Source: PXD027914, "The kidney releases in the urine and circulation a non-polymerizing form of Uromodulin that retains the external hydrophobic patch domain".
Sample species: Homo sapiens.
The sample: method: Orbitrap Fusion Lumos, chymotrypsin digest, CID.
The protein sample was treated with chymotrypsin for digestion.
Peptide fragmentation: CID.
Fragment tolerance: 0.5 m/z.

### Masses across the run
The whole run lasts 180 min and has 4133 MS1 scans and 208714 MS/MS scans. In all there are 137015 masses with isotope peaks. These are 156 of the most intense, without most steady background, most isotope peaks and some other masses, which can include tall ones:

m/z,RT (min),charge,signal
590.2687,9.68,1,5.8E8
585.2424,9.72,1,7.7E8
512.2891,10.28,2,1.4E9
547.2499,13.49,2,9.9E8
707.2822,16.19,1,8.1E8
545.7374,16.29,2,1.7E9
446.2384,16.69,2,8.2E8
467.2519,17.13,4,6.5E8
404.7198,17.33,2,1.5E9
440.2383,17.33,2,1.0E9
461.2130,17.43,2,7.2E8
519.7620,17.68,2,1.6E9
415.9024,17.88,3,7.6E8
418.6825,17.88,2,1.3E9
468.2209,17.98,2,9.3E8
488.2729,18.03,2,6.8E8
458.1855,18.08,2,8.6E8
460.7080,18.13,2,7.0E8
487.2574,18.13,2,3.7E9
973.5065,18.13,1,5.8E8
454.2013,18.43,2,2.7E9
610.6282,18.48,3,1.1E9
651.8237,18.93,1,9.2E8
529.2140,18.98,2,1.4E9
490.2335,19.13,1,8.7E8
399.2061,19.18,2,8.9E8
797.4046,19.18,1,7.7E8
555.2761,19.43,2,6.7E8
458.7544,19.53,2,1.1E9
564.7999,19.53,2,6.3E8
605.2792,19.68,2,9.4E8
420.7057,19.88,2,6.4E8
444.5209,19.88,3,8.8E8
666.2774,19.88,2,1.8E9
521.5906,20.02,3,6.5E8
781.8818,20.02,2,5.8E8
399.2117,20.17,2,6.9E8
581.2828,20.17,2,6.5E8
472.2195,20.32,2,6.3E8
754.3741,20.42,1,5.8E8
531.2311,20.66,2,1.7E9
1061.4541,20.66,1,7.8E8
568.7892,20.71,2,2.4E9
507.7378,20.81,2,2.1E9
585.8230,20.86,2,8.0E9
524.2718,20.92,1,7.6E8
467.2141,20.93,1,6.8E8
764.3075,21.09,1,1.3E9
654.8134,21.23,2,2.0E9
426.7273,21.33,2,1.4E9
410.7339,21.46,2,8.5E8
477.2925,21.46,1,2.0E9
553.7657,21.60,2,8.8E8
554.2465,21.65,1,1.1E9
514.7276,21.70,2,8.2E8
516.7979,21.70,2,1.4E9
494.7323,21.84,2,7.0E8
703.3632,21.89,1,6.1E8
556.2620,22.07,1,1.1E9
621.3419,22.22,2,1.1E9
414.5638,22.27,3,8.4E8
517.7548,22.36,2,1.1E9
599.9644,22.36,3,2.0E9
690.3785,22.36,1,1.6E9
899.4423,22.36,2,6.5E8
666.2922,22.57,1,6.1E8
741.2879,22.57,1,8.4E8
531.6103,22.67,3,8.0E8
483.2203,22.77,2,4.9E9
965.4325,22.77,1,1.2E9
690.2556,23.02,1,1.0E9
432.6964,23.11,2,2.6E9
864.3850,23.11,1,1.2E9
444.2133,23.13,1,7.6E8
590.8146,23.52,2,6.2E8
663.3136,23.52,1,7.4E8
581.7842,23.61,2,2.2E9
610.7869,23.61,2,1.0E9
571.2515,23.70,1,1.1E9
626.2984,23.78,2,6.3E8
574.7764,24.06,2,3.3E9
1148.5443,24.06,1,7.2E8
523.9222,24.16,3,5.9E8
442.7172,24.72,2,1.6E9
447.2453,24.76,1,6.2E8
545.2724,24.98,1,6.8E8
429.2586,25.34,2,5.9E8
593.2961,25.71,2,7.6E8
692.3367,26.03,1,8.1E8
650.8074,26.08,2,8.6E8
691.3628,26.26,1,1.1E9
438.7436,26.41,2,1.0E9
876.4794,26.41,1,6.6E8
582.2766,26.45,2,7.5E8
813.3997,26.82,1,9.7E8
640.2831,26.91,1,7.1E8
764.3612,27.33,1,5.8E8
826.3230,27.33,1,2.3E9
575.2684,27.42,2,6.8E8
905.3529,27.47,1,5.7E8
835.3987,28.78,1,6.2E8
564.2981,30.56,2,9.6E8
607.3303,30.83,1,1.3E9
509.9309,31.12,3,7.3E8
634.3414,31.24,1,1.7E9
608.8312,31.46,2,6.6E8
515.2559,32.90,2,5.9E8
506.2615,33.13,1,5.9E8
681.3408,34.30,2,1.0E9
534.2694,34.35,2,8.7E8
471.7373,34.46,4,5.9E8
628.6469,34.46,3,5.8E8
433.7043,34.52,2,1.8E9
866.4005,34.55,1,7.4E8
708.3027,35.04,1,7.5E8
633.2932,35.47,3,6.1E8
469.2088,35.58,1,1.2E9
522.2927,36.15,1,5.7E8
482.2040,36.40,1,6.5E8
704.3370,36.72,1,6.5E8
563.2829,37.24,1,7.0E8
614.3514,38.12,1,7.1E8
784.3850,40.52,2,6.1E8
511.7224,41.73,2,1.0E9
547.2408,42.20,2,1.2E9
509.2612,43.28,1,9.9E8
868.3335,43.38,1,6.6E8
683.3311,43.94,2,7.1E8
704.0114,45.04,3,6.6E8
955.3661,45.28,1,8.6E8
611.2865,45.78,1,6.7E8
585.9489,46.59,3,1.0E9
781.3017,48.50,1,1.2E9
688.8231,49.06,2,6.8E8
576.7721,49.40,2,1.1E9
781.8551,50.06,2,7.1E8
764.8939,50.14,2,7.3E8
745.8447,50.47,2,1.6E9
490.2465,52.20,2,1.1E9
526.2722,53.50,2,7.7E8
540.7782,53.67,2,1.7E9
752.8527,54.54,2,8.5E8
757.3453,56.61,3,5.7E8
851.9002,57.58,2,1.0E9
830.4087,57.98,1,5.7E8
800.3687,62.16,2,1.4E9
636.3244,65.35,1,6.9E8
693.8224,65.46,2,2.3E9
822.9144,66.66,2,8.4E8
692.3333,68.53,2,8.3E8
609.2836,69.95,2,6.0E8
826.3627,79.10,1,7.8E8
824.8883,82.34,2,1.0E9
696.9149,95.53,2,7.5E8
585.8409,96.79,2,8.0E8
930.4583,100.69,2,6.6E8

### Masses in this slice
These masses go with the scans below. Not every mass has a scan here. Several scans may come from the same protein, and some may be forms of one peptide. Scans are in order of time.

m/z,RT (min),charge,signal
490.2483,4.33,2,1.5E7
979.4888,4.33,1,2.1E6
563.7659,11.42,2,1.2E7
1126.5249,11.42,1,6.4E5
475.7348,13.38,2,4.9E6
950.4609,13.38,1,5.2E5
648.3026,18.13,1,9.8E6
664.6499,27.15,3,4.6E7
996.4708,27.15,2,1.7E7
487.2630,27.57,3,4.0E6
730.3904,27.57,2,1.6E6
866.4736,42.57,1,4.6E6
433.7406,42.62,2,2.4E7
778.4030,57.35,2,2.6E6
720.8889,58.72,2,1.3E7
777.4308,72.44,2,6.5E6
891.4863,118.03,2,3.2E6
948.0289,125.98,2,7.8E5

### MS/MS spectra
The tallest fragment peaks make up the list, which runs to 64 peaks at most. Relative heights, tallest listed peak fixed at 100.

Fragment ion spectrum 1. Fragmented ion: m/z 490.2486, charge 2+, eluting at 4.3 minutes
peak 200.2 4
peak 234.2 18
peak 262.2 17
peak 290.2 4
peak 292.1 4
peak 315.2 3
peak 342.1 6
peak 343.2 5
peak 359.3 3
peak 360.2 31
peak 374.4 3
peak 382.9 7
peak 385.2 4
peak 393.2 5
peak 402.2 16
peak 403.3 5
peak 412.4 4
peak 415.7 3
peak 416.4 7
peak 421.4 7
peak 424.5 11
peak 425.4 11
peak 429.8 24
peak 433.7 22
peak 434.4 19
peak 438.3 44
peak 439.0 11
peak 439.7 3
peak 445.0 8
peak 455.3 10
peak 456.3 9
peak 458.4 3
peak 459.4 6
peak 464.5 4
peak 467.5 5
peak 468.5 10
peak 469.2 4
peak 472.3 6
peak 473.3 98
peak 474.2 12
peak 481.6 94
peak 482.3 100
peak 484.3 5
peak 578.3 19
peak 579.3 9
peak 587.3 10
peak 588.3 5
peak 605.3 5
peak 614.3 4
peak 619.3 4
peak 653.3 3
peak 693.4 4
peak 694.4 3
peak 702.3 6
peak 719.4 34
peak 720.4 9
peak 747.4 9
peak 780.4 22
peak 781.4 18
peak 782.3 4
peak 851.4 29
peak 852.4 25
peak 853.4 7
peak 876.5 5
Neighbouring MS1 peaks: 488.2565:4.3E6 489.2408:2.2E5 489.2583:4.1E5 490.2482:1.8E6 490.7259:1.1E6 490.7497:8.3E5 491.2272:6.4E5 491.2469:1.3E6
Peptide call: KASDGKTC[Carbamidomethyl]L, high, 99%
Source protein: Pro-epidermal growth factor (EGF, P01133)
Ions assigned: 200.2 b2+, 292.1 y2+, 385.2 b4-NH3+, 393.2 y3+, 402.2 b4+, 403.3 b4+ iso1, 459.4 b5+, 481.6 precursor-H2O++, 578.3 y5+, 579.3 y5+ iso1, 587.3 b6+, 693.4 y6+, 780.4 y7+, 851.4 y8+

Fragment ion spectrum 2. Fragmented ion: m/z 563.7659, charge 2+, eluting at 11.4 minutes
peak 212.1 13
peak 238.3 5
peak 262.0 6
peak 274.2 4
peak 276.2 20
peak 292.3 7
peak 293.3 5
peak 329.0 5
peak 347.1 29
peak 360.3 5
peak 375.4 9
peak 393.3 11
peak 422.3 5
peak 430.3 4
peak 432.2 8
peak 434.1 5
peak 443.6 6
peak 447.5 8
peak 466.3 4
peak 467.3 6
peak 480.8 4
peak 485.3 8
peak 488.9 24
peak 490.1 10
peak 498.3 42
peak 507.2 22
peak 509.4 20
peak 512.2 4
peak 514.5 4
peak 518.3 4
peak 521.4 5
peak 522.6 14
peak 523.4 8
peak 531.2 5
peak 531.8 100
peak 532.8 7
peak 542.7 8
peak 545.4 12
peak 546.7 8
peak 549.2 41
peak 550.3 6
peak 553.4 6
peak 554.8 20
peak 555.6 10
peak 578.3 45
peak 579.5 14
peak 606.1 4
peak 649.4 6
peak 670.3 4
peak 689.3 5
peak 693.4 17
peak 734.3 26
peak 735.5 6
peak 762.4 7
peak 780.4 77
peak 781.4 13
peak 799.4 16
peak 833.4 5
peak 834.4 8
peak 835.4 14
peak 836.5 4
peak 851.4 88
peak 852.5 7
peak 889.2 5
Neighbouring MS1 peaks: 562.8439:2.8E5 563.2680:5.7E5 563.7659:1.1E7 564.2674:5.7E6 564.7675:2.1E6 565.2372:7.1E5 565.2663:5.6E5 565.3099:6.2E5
Relative to scan 1, this peptide measures about 147.03 Da heavier. Recurring here: that scan's y3+, y5+, y6+, y7+ and y8+. Shifted by that mass: scan 1's b2+ to 347.1 (b3+ here), b4+ to 549.2 (b5+ here), b6+ to 734.3 (b7+ here).
Peptide call: M[Oxidation]KASDGKTC[Carbamidomethyl]L, high, 99%
Source protein: Pro-epidermal growth factor (EGF, P01133)
Ions assigned: 274.2 y2-H2O+, 276.2 b2+, 347.1 b3+, 393.3 y3+, 434.1 b4+, 498.3 b9++, 521.4 y4+, 531.2 b5-H2O+, 549.2 b5+, 550.3 b5+ iso1, 554.8 precursor-H2O++, 578.3 y5+, 693.4 y6+, 734.3 b7+, 735.5 b7+ iso1, 762.4 y7-H2O+, 780.4 y7+, 781.4 y7+ iso1, 833.4 y8-H2O+, 834.4 y8-NH3+, 835.4 b8+, 836.5 b8+ iso1, 851.4 y8+, 852.5 y8+ iso1

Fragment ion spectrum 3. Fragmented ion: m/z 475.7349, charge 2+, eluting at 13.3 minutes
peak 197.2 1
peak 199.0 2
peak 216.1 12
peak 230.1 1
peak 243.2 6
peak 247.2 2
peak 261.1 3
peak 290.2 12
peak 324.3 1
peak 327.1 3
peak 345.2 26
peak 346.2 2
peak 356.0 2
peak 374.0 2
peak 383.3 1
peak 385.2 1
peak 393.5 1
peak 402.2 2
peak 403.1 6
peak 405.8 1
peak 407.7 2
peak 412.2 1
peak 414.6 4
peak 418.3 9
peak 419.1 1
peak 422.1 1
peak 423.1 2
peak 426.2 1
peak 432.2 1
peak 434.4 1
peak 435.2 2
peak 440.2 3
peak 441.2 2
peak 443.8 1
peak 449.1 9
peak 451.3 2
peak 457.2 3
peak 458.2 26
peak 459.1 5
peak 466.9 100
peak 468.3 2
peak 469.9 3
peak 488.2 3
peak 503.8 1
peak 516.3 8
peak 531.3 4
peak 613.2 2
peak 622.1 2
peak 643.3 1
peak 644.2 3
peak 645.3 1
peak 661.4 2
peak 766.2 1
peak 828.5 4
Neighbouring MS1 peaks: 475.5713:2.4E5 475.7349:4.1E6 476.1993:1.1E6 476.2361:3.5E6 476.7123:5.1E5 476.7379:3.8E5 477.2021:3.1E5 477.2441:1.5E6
Peptide call: QGSM[Oxidation]LKPSS, high, 99%
Source protein: Pro-epidermal growth factor (EGF, P01133)
Ions assigned: 290.2 y3+, 402.2 b4-H2O+, 418.3 y4+, 419.1 y4+ iso1, 466.9 precursor-H2O++, 516.3 b5-NH3+, 531.3 y5+, 644.2 b6-NH3+, 645.3 b6-NH3+ iso1, 828.5 b8-NH3+

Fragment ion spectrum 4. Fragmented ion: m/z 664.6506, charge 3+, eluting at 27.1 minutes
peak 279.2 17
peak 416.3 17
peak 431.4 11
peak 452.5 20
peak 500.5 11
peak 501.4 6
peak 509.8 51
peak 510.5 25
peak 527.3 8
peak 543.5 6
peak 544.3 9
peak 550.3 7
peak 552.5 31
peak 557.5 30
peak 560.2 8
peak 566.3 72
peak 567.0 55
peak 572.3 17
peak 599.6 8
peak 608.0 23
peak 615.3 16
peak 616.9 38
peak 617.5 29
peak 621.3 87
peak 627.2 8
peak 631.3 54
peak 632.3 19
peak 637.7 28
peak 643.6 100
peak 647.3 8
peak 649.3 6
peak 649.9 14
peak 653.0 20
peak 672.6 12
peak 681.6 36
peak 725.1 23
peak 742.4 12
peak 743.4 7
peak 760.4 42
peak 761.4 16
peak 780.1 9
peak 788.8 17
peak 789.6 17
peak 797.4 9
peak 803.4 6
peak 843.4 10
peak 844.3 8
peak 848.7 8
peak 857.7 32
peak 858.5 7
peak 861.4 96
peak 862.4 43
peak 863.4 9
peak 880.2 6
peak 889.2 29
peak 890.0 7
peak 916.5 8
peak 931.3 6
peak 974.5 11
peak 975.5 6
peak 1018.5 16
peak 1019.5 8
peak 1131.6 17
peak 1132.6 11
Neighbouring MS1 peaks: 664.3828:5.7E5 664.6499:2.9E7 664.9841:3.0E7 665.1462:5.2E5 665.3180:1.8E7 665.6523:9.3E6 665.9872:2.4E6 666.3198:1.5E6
Peptide call: SKTRVSEDN[Deamidated]ITESQHM[Oxidation]L, medium, 65%
Source protein: Pro-epidermal growth factor (EGF, P01133), if the peptide is right
Ions assigned: 279.2 y2+, 416.3 y3+, 431.4 y7++, 452.5 b8++, 509.8 b9++, 527.3 y4-NH3+, 544.3 y4+, 557.5 b10-H2O++, 566.3 b10++, 572.3 b5+ or b15+++, 608.0 b11-H2O++, 616.9 b11++, 621.3 b16+++, 631.3 y5+, 632.3 y5+ iso1, 672.6 b12-H2O++, 681.6 b12++, 725.1 b13++, 742.4 y6-H2O+, 760.4 y6+, 761.4 y6+ iso1, 780.1 b14-H2O++, 843.4 y7-H2O+, 857.7 b15++, 861.4 y7+, 862.4 y7+ iso1, 880.2 y15-H2O++, 889.2 y15++, 931.3 b16++, 974.5 y8+, 975.5 y8+ iso1, 1018.5 b9+, 1019.5 b9+ iso1, 1131.6 b10+, 1132.6 b10+ iso1

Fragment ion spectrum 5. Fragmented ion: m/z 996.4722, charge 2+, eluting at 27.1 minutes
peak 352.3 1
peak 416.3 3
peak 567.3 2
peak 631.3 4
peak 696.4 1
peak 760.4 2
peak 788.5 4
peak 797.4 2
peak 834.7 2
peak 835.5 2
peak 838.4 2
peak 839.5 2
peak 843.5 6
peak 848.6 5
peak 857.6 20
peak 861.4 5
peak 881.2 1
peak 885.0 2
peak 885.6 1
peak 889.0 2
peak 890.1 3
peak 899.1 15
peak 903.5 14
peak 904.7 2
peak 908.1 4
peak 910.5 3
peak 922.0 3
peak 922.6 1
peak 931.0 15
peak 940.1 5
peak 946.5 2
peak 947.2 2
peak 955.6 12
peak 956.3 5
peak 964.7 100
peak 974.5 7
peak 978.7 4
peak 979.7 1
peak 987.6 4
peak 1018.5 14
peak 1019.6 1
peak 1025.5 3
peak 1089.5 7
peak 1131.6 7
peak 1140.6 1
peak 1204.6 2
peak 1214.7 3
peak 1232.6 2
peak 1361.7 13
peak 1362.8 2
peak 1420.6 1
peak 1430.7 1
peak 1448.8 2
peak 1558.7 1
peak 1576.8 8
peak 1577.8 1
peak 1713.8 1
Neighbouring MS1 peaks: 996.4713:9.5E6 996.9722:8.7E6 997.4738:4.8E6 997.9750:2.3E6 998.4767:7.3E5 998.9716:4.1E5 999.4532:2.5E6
Peptide call: SKTRVSEDN[Deamidated]ITESQHM[Oxidation]L, high, 99%
Source protein: Pro-epidermal growth factor (EGF, P01133)
Ions assigned: 416.3 y3+, 631.3 y5+, 788.5 b7+, 843.5 y7-H2O+, 857.6 b15++, 861.4 y7+, 903.5 b8+, 904.7 b8+ iso1, 931.0 b16++, 974.5 y8+, 987.6 precursor-H2O++, 1018.5 b9+, 1019.6 b9+ iso1, 1089.5 y9+, 1131.6 b10+, 1204.6 y10+, 1214.7 b11-H2O+, 1232.6 b11+, 1361.7 b12+, 1362.8 b12+ iso1, 1430.7 b13-H2O+, 1448.8 b13+, 1558.7 b14-H2O+, 1576.8 b14+, 1577.8 b14+ iso1, 1713.8 b15+

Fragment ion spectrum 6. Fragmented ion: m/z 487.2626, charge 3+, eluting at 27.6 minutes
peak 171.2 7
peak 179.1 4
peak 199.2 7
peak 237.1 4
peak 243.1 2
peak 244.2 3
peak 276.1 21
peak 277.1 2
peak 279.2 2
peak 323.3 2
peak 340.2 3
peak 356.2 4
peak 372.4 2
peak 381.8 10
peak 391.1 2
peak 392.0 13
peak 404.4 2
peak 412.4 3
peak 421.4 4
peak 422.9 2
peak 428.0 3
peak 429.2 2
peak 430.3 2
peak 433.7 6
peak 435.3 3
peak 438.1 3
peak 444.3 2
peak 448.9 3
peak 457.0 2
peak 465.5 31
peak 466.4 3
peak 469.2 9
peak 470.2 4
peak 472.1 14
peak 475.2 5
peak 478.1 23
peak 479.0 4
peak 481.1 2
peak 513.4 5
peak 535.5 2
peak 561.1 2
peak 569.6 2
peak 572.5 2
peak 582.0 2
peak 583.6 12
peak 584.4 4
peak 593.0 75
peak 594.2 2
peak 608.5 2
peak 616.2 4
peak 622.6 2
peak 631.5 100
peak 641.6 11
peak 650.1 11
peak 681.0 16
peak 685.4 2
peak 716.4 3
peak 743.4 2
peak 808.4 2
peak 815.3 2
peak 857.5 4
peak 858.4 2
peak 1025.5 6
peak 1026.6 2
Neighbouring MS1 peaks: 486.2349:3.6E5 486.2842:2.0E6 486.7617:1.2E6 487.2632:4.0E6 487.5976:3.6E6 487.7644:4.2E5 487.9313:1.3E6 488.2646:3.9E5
Peptide call: VVVHPLAKPGADPC[Carbamidomethyl], high, 99%
Source protein: Pro-epidermal growth factor (EGF, P01133)
Ions assigned: 171.2 a2+, 179.1 y1+, 199.2 b2+, 276.1 y2+, 391.1 y3+, 422.9 b8++, 435.3 b4+, 513.4 y10++, 535.5 b11++, 593.0 b12++, 616.2 y6+, 631.5 y12++, 641.6 b13++, 681.0 y13++, 716.4 b7+, 815.3 y8+, 1025.5 y10+, 1026.6 y10+ iso1

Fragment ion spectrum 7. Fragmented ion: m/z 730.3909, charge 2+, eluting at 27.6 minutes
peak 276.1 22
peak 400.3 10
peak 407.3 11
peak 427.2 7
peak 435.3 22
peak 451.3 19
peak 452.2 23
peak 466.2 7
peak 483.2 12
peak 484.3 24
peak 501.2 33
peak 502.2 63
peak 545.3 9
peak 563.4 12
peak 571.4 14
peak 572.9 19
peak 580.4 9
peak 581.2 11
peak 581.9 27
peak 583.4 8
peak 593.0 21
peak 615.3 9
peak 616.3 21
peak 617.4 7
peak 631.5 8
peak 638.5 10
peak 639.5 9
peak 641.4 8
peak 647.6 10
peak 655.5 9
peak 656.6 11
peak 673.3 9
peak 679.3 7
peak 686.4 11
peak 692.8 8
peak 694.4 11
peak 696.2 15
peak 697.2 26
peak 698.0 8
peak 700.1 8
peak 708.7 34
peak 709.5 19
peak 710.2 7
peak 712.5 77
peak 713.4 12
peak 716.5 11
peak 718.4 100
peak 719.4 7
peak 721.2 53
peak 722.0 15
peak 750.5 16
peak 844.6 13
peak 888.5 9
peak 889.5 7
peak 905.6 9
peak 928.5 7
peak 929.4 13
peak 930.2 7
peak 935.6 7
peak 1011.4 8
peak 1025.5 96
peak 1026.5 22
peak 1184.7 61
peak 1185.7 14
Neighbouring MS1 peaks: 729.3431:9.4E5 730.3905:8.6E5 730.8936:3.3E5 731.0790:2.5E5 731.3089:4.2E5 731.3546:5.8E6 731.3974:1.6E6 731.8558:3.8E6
Same neutral mass as scan 6, in a different charge state and at about the same time. Shared peaks include scan 6's b4+, b7+, b13++, y2+, y6+, y10+ and y12++.
Peptide call: VVVHPLAKPGADPC[Carbamidomethyl], high, 99%
Source protein: Pro-epidermal growth factor (EGF, P01133)
Ions assigned: 276.1 y2+, 407.3 a4+, 435.3 b4+, 581.9 y11++, 616.3 y6+, 631.5 y12++, 641.4 b13++, 716.5 b7+, 721.2 precursor-H2O++, 844.6 b8+, 928.5 y9+, 1025.5 y10+, 1026.5 y10+ iso1, 1184.7 b12+, 1185.7 b12+ iso1

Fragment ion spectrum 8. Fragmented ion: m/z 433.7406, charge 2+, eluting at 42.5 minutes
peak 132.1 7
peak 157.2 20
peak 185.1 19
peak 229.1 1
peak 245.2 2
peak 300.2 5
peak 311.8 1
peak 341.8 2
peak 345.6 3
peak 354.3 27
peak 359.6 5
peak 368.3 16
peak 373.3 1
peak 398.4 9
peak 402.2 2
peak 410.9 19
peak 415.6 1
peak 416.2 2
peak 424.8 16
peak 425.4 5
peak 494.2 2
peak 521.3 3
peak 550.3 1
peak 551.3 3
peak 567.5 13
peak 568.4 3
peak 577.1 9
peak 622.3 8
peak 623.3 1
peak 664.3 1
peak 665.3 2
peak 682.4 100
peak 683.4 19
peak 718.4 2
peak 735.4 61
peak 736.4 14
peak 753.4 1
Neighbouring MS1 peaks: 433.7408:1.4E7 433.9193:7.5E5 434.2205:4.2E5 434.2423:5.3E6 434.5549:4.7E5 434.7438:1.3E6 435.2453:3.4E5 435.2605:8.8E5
Peptide call: ALDGHQLL, high, 99%
Source protein: Pro-epidermal growth factor (EGF, P01133)
Ions assigned: 132.1 y1+, 157.2 a2+, 185.1 b2+, 245.2 y2+, 300.2 b3+, 341.8 y6++, 368.3 b7++, 373.3 y3+, 398.4 y7++, 424.8 precursor-H2O++, 494.2 b5+, 567.5 y5+, 568.4 y5+ iso1, 622.3 b6+, 623.3 b6+ iso1, 682.4 y6+, 683.4 y6+ iso1, 718.4 b7-NH3+, 735.4 b7+, 736.4 b7+ iso1

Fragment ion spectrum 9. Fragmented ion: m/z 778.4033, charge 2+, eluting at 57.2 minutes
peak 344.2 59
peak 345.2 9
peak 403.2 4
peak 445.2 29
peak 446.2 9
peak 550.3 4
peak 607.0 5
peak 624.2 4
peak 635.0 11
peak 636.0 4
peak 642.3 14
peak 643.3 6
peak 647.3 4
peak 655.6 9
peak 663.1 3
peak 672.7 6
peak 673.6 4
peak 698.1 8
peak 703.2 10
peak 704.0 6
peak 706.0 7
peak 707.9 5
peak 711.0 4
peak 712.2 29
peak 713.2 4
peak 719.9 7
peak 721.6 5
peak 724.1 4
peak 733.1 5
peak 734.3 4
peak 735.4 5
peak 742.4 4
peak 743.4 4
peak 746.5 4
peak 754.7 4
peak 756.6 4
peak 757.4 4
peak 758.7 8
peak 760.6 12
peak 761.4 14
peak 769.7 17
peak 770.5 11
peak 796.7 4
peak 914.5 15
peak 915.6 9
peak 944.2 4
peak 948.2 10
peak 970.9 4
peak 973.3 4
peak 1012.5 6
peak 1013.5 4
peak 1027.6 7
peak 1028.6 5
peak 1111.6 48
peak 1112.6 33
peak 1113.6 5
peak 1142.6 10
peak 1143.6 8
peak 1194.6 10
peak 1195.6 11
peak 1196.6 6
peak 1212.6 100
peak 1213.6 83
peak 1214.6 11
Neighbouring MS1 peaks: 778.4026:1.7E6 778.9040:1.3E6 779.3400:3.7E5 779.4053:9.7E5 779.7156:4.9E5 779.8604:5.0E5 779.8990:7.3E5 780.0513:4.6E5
Peptide call: AGGEVDLKNQVTPLD, high, 99%
Source protein: Pro-epidermal growth factor (EGF, P01133)
Ions assigned: 344.2 y3+, 445.2 y4+, 446.2 y4+ iso1, 624.2 b7-H2O+, 642.3 b7+, 643.3 b7+ iso1, 655.6 b13++, 712.2 b14++, 742.4 a8+, 769.7 precursor-H2O++, 914.5 y8+, 915.6 y8+ iso1, 1012.5 b10+, 1013.5 b10+ iso1, 1027.6 y9+, 1028.6 y9+ iso1, 1111.6 b11+, 1112.6 b11+ iso1, 1142.6 y10+, 1143.6 y10+ iso1, 1194.6 b12-H2O+, 1195.6 b12-NH3+, 1196.6 b12-NH3+ iso1, 1212.6 b12+, 1213.6 b12+ iso1

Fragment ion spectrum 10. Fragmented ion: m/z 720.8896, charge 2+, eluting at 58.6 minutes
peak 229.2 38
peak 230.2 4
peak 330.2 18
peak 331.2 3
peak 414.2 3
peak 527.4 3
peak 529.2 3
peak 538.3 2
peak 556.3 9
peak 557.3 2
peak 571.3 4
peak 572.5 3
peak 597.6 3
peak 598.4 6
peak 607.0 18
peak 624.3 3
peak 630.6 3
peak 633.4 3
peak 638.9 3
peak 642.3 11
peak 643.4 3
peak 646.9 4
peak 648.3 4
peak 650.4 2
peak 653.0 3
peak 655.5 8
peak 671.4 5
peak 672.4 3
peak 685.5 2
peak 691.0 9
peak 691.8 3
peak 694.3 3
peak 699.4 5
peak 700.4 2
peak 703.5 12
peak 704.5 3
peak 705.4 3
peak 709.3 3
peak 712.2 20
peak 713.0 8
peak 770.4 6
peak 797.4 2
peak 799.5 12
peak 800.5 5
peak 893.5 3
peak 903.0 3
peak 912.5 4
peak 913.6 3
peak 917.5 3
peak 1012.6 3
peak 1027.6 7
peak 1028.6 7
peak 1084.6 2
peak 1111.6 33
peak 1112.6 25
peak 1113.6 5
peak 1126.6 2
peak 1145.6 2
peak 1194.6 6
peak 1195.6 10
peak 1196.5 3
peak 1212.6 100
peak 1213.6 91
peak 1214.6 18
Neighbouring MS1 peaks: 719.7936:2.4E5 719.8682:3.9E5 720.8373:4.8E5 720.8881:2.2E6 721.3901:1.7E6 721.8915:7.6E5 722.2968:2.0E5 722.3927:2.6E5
Against scan 9, this peptide measures about 115.03 Da lighter. Shared peaks include that scan's b7+, b10+, b11+ and b12+. Moved by the same mass: that scan's y3+ to 229.2 (y2+ here), y4+ to 330.2 (y3+ here), y8+ to 799.5 (y7+ here), y9+ to 912.5 (y8+ here), y10+ to 1027.6 (y9+ here).
Peptide call: AGGEVDLKNQVTPL, high, 99%
Source protein: Pro-epidermal growth factor (EGF, P01133)
Ions assigned: 229.2 y2+, 330.2 y3+, 414.2 b5+, 529.2 b6+, 556.3 b11++, 557.3 y5+, 607.0 b12++, 624.3 b7-H2O+, 642.3 b7+, 643.4 b7+ iso1, 671.4 y6+, 685.5 y13++, 770.4 b8+, 799.5 y7+, 800.5 y7+ iso1, 912.5 y8+, 913.6 y8+ iso1, 1012.6 b10+, 1027.6 y9+, 1111.6 b11+, 1112.6 b11+ iso1, 1126.6 y10+, 1194.6 b12-H2O+, 1195.6 b12-NH3+, 1196.5 b12-NH3+ iso1, 1212.6 b12+, 1213.6 b12+ iso1

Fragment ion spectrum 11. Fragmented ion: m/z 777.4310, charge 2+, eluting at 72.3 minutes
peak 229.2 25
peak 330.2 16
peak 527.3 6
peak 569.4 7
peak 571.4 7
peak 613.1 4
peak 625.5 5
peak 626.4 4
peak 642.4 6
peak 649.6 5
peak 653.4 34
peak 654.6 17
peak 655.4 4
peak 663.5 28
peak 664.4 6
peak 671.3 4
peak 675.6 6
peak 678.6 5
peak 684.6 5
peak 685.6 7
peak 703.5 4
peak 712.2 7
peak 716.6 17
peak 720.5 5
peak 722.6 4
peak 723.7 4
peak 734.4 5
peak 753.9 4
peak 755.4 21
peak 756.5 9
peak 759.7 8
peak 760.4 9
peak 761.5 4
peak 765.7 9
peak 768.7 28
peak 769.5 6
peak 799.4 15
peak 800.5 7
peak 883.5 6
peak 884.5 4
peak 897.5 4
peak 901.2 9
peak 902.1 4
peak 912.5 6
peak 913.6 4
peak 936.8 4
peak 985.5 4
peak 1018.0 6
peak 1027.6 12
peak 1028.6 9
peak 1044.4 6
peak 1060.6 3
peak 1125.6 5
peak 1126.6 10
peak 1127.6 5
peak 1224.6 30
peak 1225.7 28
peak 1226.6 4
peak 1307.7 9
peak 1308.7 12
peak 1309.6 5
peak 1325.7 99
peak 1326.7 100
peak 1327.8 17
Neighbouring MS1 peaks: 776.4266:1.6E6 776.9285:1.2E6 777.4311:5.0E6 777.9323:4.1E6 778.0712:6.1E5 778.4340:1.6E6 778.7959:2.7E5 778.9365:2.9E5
Against scan 10, this peptide measures about 113.08 Da heavier. Recurring here: scan 10's y2+, y3+, y6+, y7+, y8+, y9+ and y10+. Moved by the same mass: scan 10's b5+ to 527.3 (b6+ here), b6+ to 642.4 (b7+ here), b7+ to 755.4 (b8+ here), b8+ to 883.5 (b9+ here), b10+ to 1125.6 (b11+ here).
Peptide call: LAGGEVDLKNQVTPL, high, 99%
Source protein: Pro-epidermal growth factor (EGF, P01133)
Ions assigned: 229.2 y2+, 330.2 y3+, 527.3 b6+, 642.4 b7+, 653.4 y6-H2O+, 663.5 b13++, 671.3 y6+, 755.4 b8+, 756.5 b8+ iso1, 768.7 precursor-H2O++, 799.4 y7+, 800.5 y7+ iso1, 883.5 b9+, 884.5 b9+ iso1, 912.5 y8+, 913.6 y8+ iso1, 1027.6 y9+, 1028.6 y9+ iso1, 1125.6 b11+, 1126.6 y10+, 1127.6 y10+ iso1, 1224.6 b12+, 1225.7 b12+ iso1, 1307.7 b13-H2O+, 1308.7 b13-NH3+, 1309.6 b13-NH3+ iso1, 1325.7 b13+, 1326.7 b13+ iso1

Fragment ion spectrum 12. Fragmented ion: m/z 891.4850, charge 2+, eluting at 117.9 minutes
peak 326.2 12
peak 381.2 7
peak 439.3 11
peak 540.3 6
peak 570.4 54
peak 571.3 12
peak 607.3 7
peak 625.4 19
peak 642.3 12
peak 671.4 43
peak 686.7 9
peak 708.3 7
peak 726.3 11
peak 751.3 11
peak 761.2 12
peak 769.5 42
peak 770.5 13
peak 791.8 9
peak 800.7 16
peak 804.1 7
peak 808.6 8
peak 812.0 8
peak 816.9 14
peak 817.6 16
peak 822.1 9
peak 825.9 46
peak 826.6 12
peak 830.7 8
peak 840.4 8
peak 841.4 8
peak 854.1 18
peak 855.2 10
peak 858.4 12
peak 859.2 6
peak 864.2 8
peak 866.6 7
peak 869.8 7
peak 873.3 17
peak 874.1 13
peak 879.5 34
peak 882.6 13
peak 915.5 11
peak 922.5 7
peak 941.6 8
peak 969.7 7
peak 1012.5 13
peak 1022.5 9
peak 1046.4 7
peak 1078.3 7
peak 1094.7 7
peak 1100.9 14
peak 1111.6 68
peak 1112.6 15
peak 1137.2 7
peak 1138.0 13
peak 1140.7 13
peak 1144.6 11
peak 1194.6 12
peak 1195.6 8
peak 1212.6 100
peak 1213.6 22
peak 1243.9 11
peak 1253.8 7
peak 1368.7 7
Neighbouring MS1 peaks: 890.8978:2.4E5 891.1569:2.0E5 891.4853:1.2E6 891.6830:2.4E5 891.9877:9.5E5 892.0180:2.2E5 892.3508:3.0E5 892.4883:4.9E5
Relative to scan 9, this peptide measures about 226.16 Da heavier. The peaks in common include that scan's b7+, b11+ and b12+. Shifted by that mass: that scan's y3+ to 570.4 (y5+ here), y4+ to 671.4 (y6+ here), y8+ to 1140.7 (y10+ here), y9+ to 1253.8 (y11+ here), y10+ to 1368.7 (y12+ here).
Peptide call: AGGEVDLKNQVTPLDIL, high, 99%
Source protein: Pro-epidermal growth factor (EGF, P01133)
Ions assigned: 570.4 y5+, 571.3 y5+ iso1, 642.3 b7+, 671.4 y6+, 769.5 b15++, 825.9 b16++, 882.6 precursor-H2O++, 1012.5 y9+ or b10+, 1094.7 b11-NH3+, 1111.6 b11+, 1112.6 b11+ iso1, 1140.7 y10+, 1194.6 b12-H2O+, 1212.6 b12+, 1213.6 b12+ iso1, 1253.8 y11+, 1368.7 y12+

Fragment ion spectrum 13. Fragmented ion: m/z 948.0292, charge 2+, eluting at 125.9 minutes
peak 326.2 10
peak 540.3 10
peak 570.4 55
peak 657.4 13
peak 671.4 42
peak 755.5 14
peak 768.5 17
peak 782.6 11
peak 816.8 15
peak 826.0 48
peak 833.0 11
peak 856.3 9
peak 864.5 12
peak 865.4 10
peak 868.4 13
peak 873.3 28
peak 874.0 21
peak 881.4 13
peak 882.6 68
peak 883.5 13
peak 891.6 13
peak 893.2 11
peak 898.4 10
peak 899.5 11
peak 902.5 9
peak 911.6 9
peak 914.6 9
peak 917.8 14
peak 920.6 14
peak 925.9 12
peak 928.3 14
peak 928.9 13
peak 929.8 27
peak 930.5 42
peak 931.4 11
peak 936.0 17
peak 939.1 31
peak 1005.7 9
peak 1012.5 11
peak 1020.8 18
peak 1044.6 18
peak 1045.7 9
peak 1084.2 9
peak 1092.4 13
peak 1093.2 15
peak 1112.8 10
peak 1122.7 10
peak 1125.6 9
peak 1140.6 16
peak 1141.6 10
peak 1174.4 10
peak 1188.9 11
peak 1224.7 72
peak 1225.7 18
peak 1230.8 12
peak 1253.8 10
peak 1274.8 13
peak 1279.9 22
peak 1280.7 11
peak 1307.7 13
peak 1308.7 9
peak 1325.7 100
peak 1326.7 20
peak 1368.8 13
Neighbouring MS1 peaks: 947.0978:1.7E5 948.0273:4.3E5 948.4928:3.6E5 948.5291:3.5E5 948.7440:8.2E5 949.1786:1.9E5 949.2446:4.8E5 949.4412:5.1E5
Compared with scan 12, this peptide measures about 113.09 Da heavier. Shared peaks include that scan's y5+, y6+, y10+, y11+ and y12+. Shifted by that mass, divided by the ion's charge: that scan's b7+ to 755.5 (b8+ here), b11+ to 1224.7 (b12+ here), b12+ to 1325.7 (b13+ here), b15++ to 826.0 (b16++ here).
Peptide call: LAGGEVDLKNQVTPLDIL, high, 99%
Source protein: Pro-epidermal growth factor (EGF, P01133)
Ions assigned: 570.4 y5+, 671.4 y6+, 755.5 b8+, 826.0 b16++, 882.6 b17++ or y17-H2O++, 891.6 y17++, 939.1 precursor-H2O++, 1012.5 y9+, 1122.7 y10-H2O+, 1125.6 b11+, 1140.6 y10+, 1141.6 y10+ iso1, 1224.7 b12+, 1225.7 b12+ iso1, 1253.8 y11+, 1307.7 b13-H2O+, 1325.7 b13+, 1326.7 b13+ iso1, 1368.8 y12+

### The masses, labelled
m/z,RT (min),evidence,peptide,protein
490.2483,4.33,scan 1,KASDGKTC[Carbamidomethyl]L,EGF
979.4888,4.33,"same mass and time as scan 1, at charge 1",KASDGKTC[Carbamidomethyl]L,EGF
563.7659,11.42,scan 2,M[Oxidation]KASDGKTC[Carbamidomethyl]L,EGF
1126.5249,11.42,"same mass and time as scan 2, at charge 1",M[Oxidation]KASDGKTC[Carbamidomethyl]L,EGF
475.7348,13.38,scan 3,QGSM[Oxidation]LKPSS,EGF
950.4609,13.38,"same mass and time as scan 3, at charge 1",QGSM[Oxidation]LKPSS,EGF
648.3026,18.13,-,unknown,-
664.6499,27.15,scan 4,SKTRVSEDN[Deamidated]ITESQHM[Oxidation]L (uncertain),"EGF, if the peptide is right"
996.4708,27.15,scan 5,SKTRVSEDN[Deamidated]ITESQHM[Oxidation]L,EGF
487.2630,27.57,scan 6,VVVHPLAKPGADPC[Carbamidomethyl],EGF
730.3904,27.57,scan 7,VVVHPLAKPGADPC[Carbamidomethyl],EGF
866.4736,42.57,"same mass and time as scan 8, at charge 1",ALDGHQLL,EGF
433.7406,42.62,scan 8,ALDGHQLL,EGF
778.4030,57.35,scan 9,AGGEVDLKNQVTPLD,EGF
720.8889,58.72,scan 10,AGGEVDLKNQVTPL,EGF
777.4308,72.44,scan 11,LAGGEVDLKNQVTPL,EGF
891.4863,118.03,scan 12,AGGEVDLKNQVTPLDIL,EGF
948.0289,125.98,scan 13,LAGGEVDLKNQVTPLDIL,EGF

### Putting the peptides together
- Scans 1, 2, 3, 5, 6, 7, 8, 9, 10, 11, 12 and 13: 11 peptides of Pro-epidermal growth factor (EGF, P01133). These scans cover residues 722-730, 732-745 and 772-823 of its 1207 residues. Scan 4 may belong here too.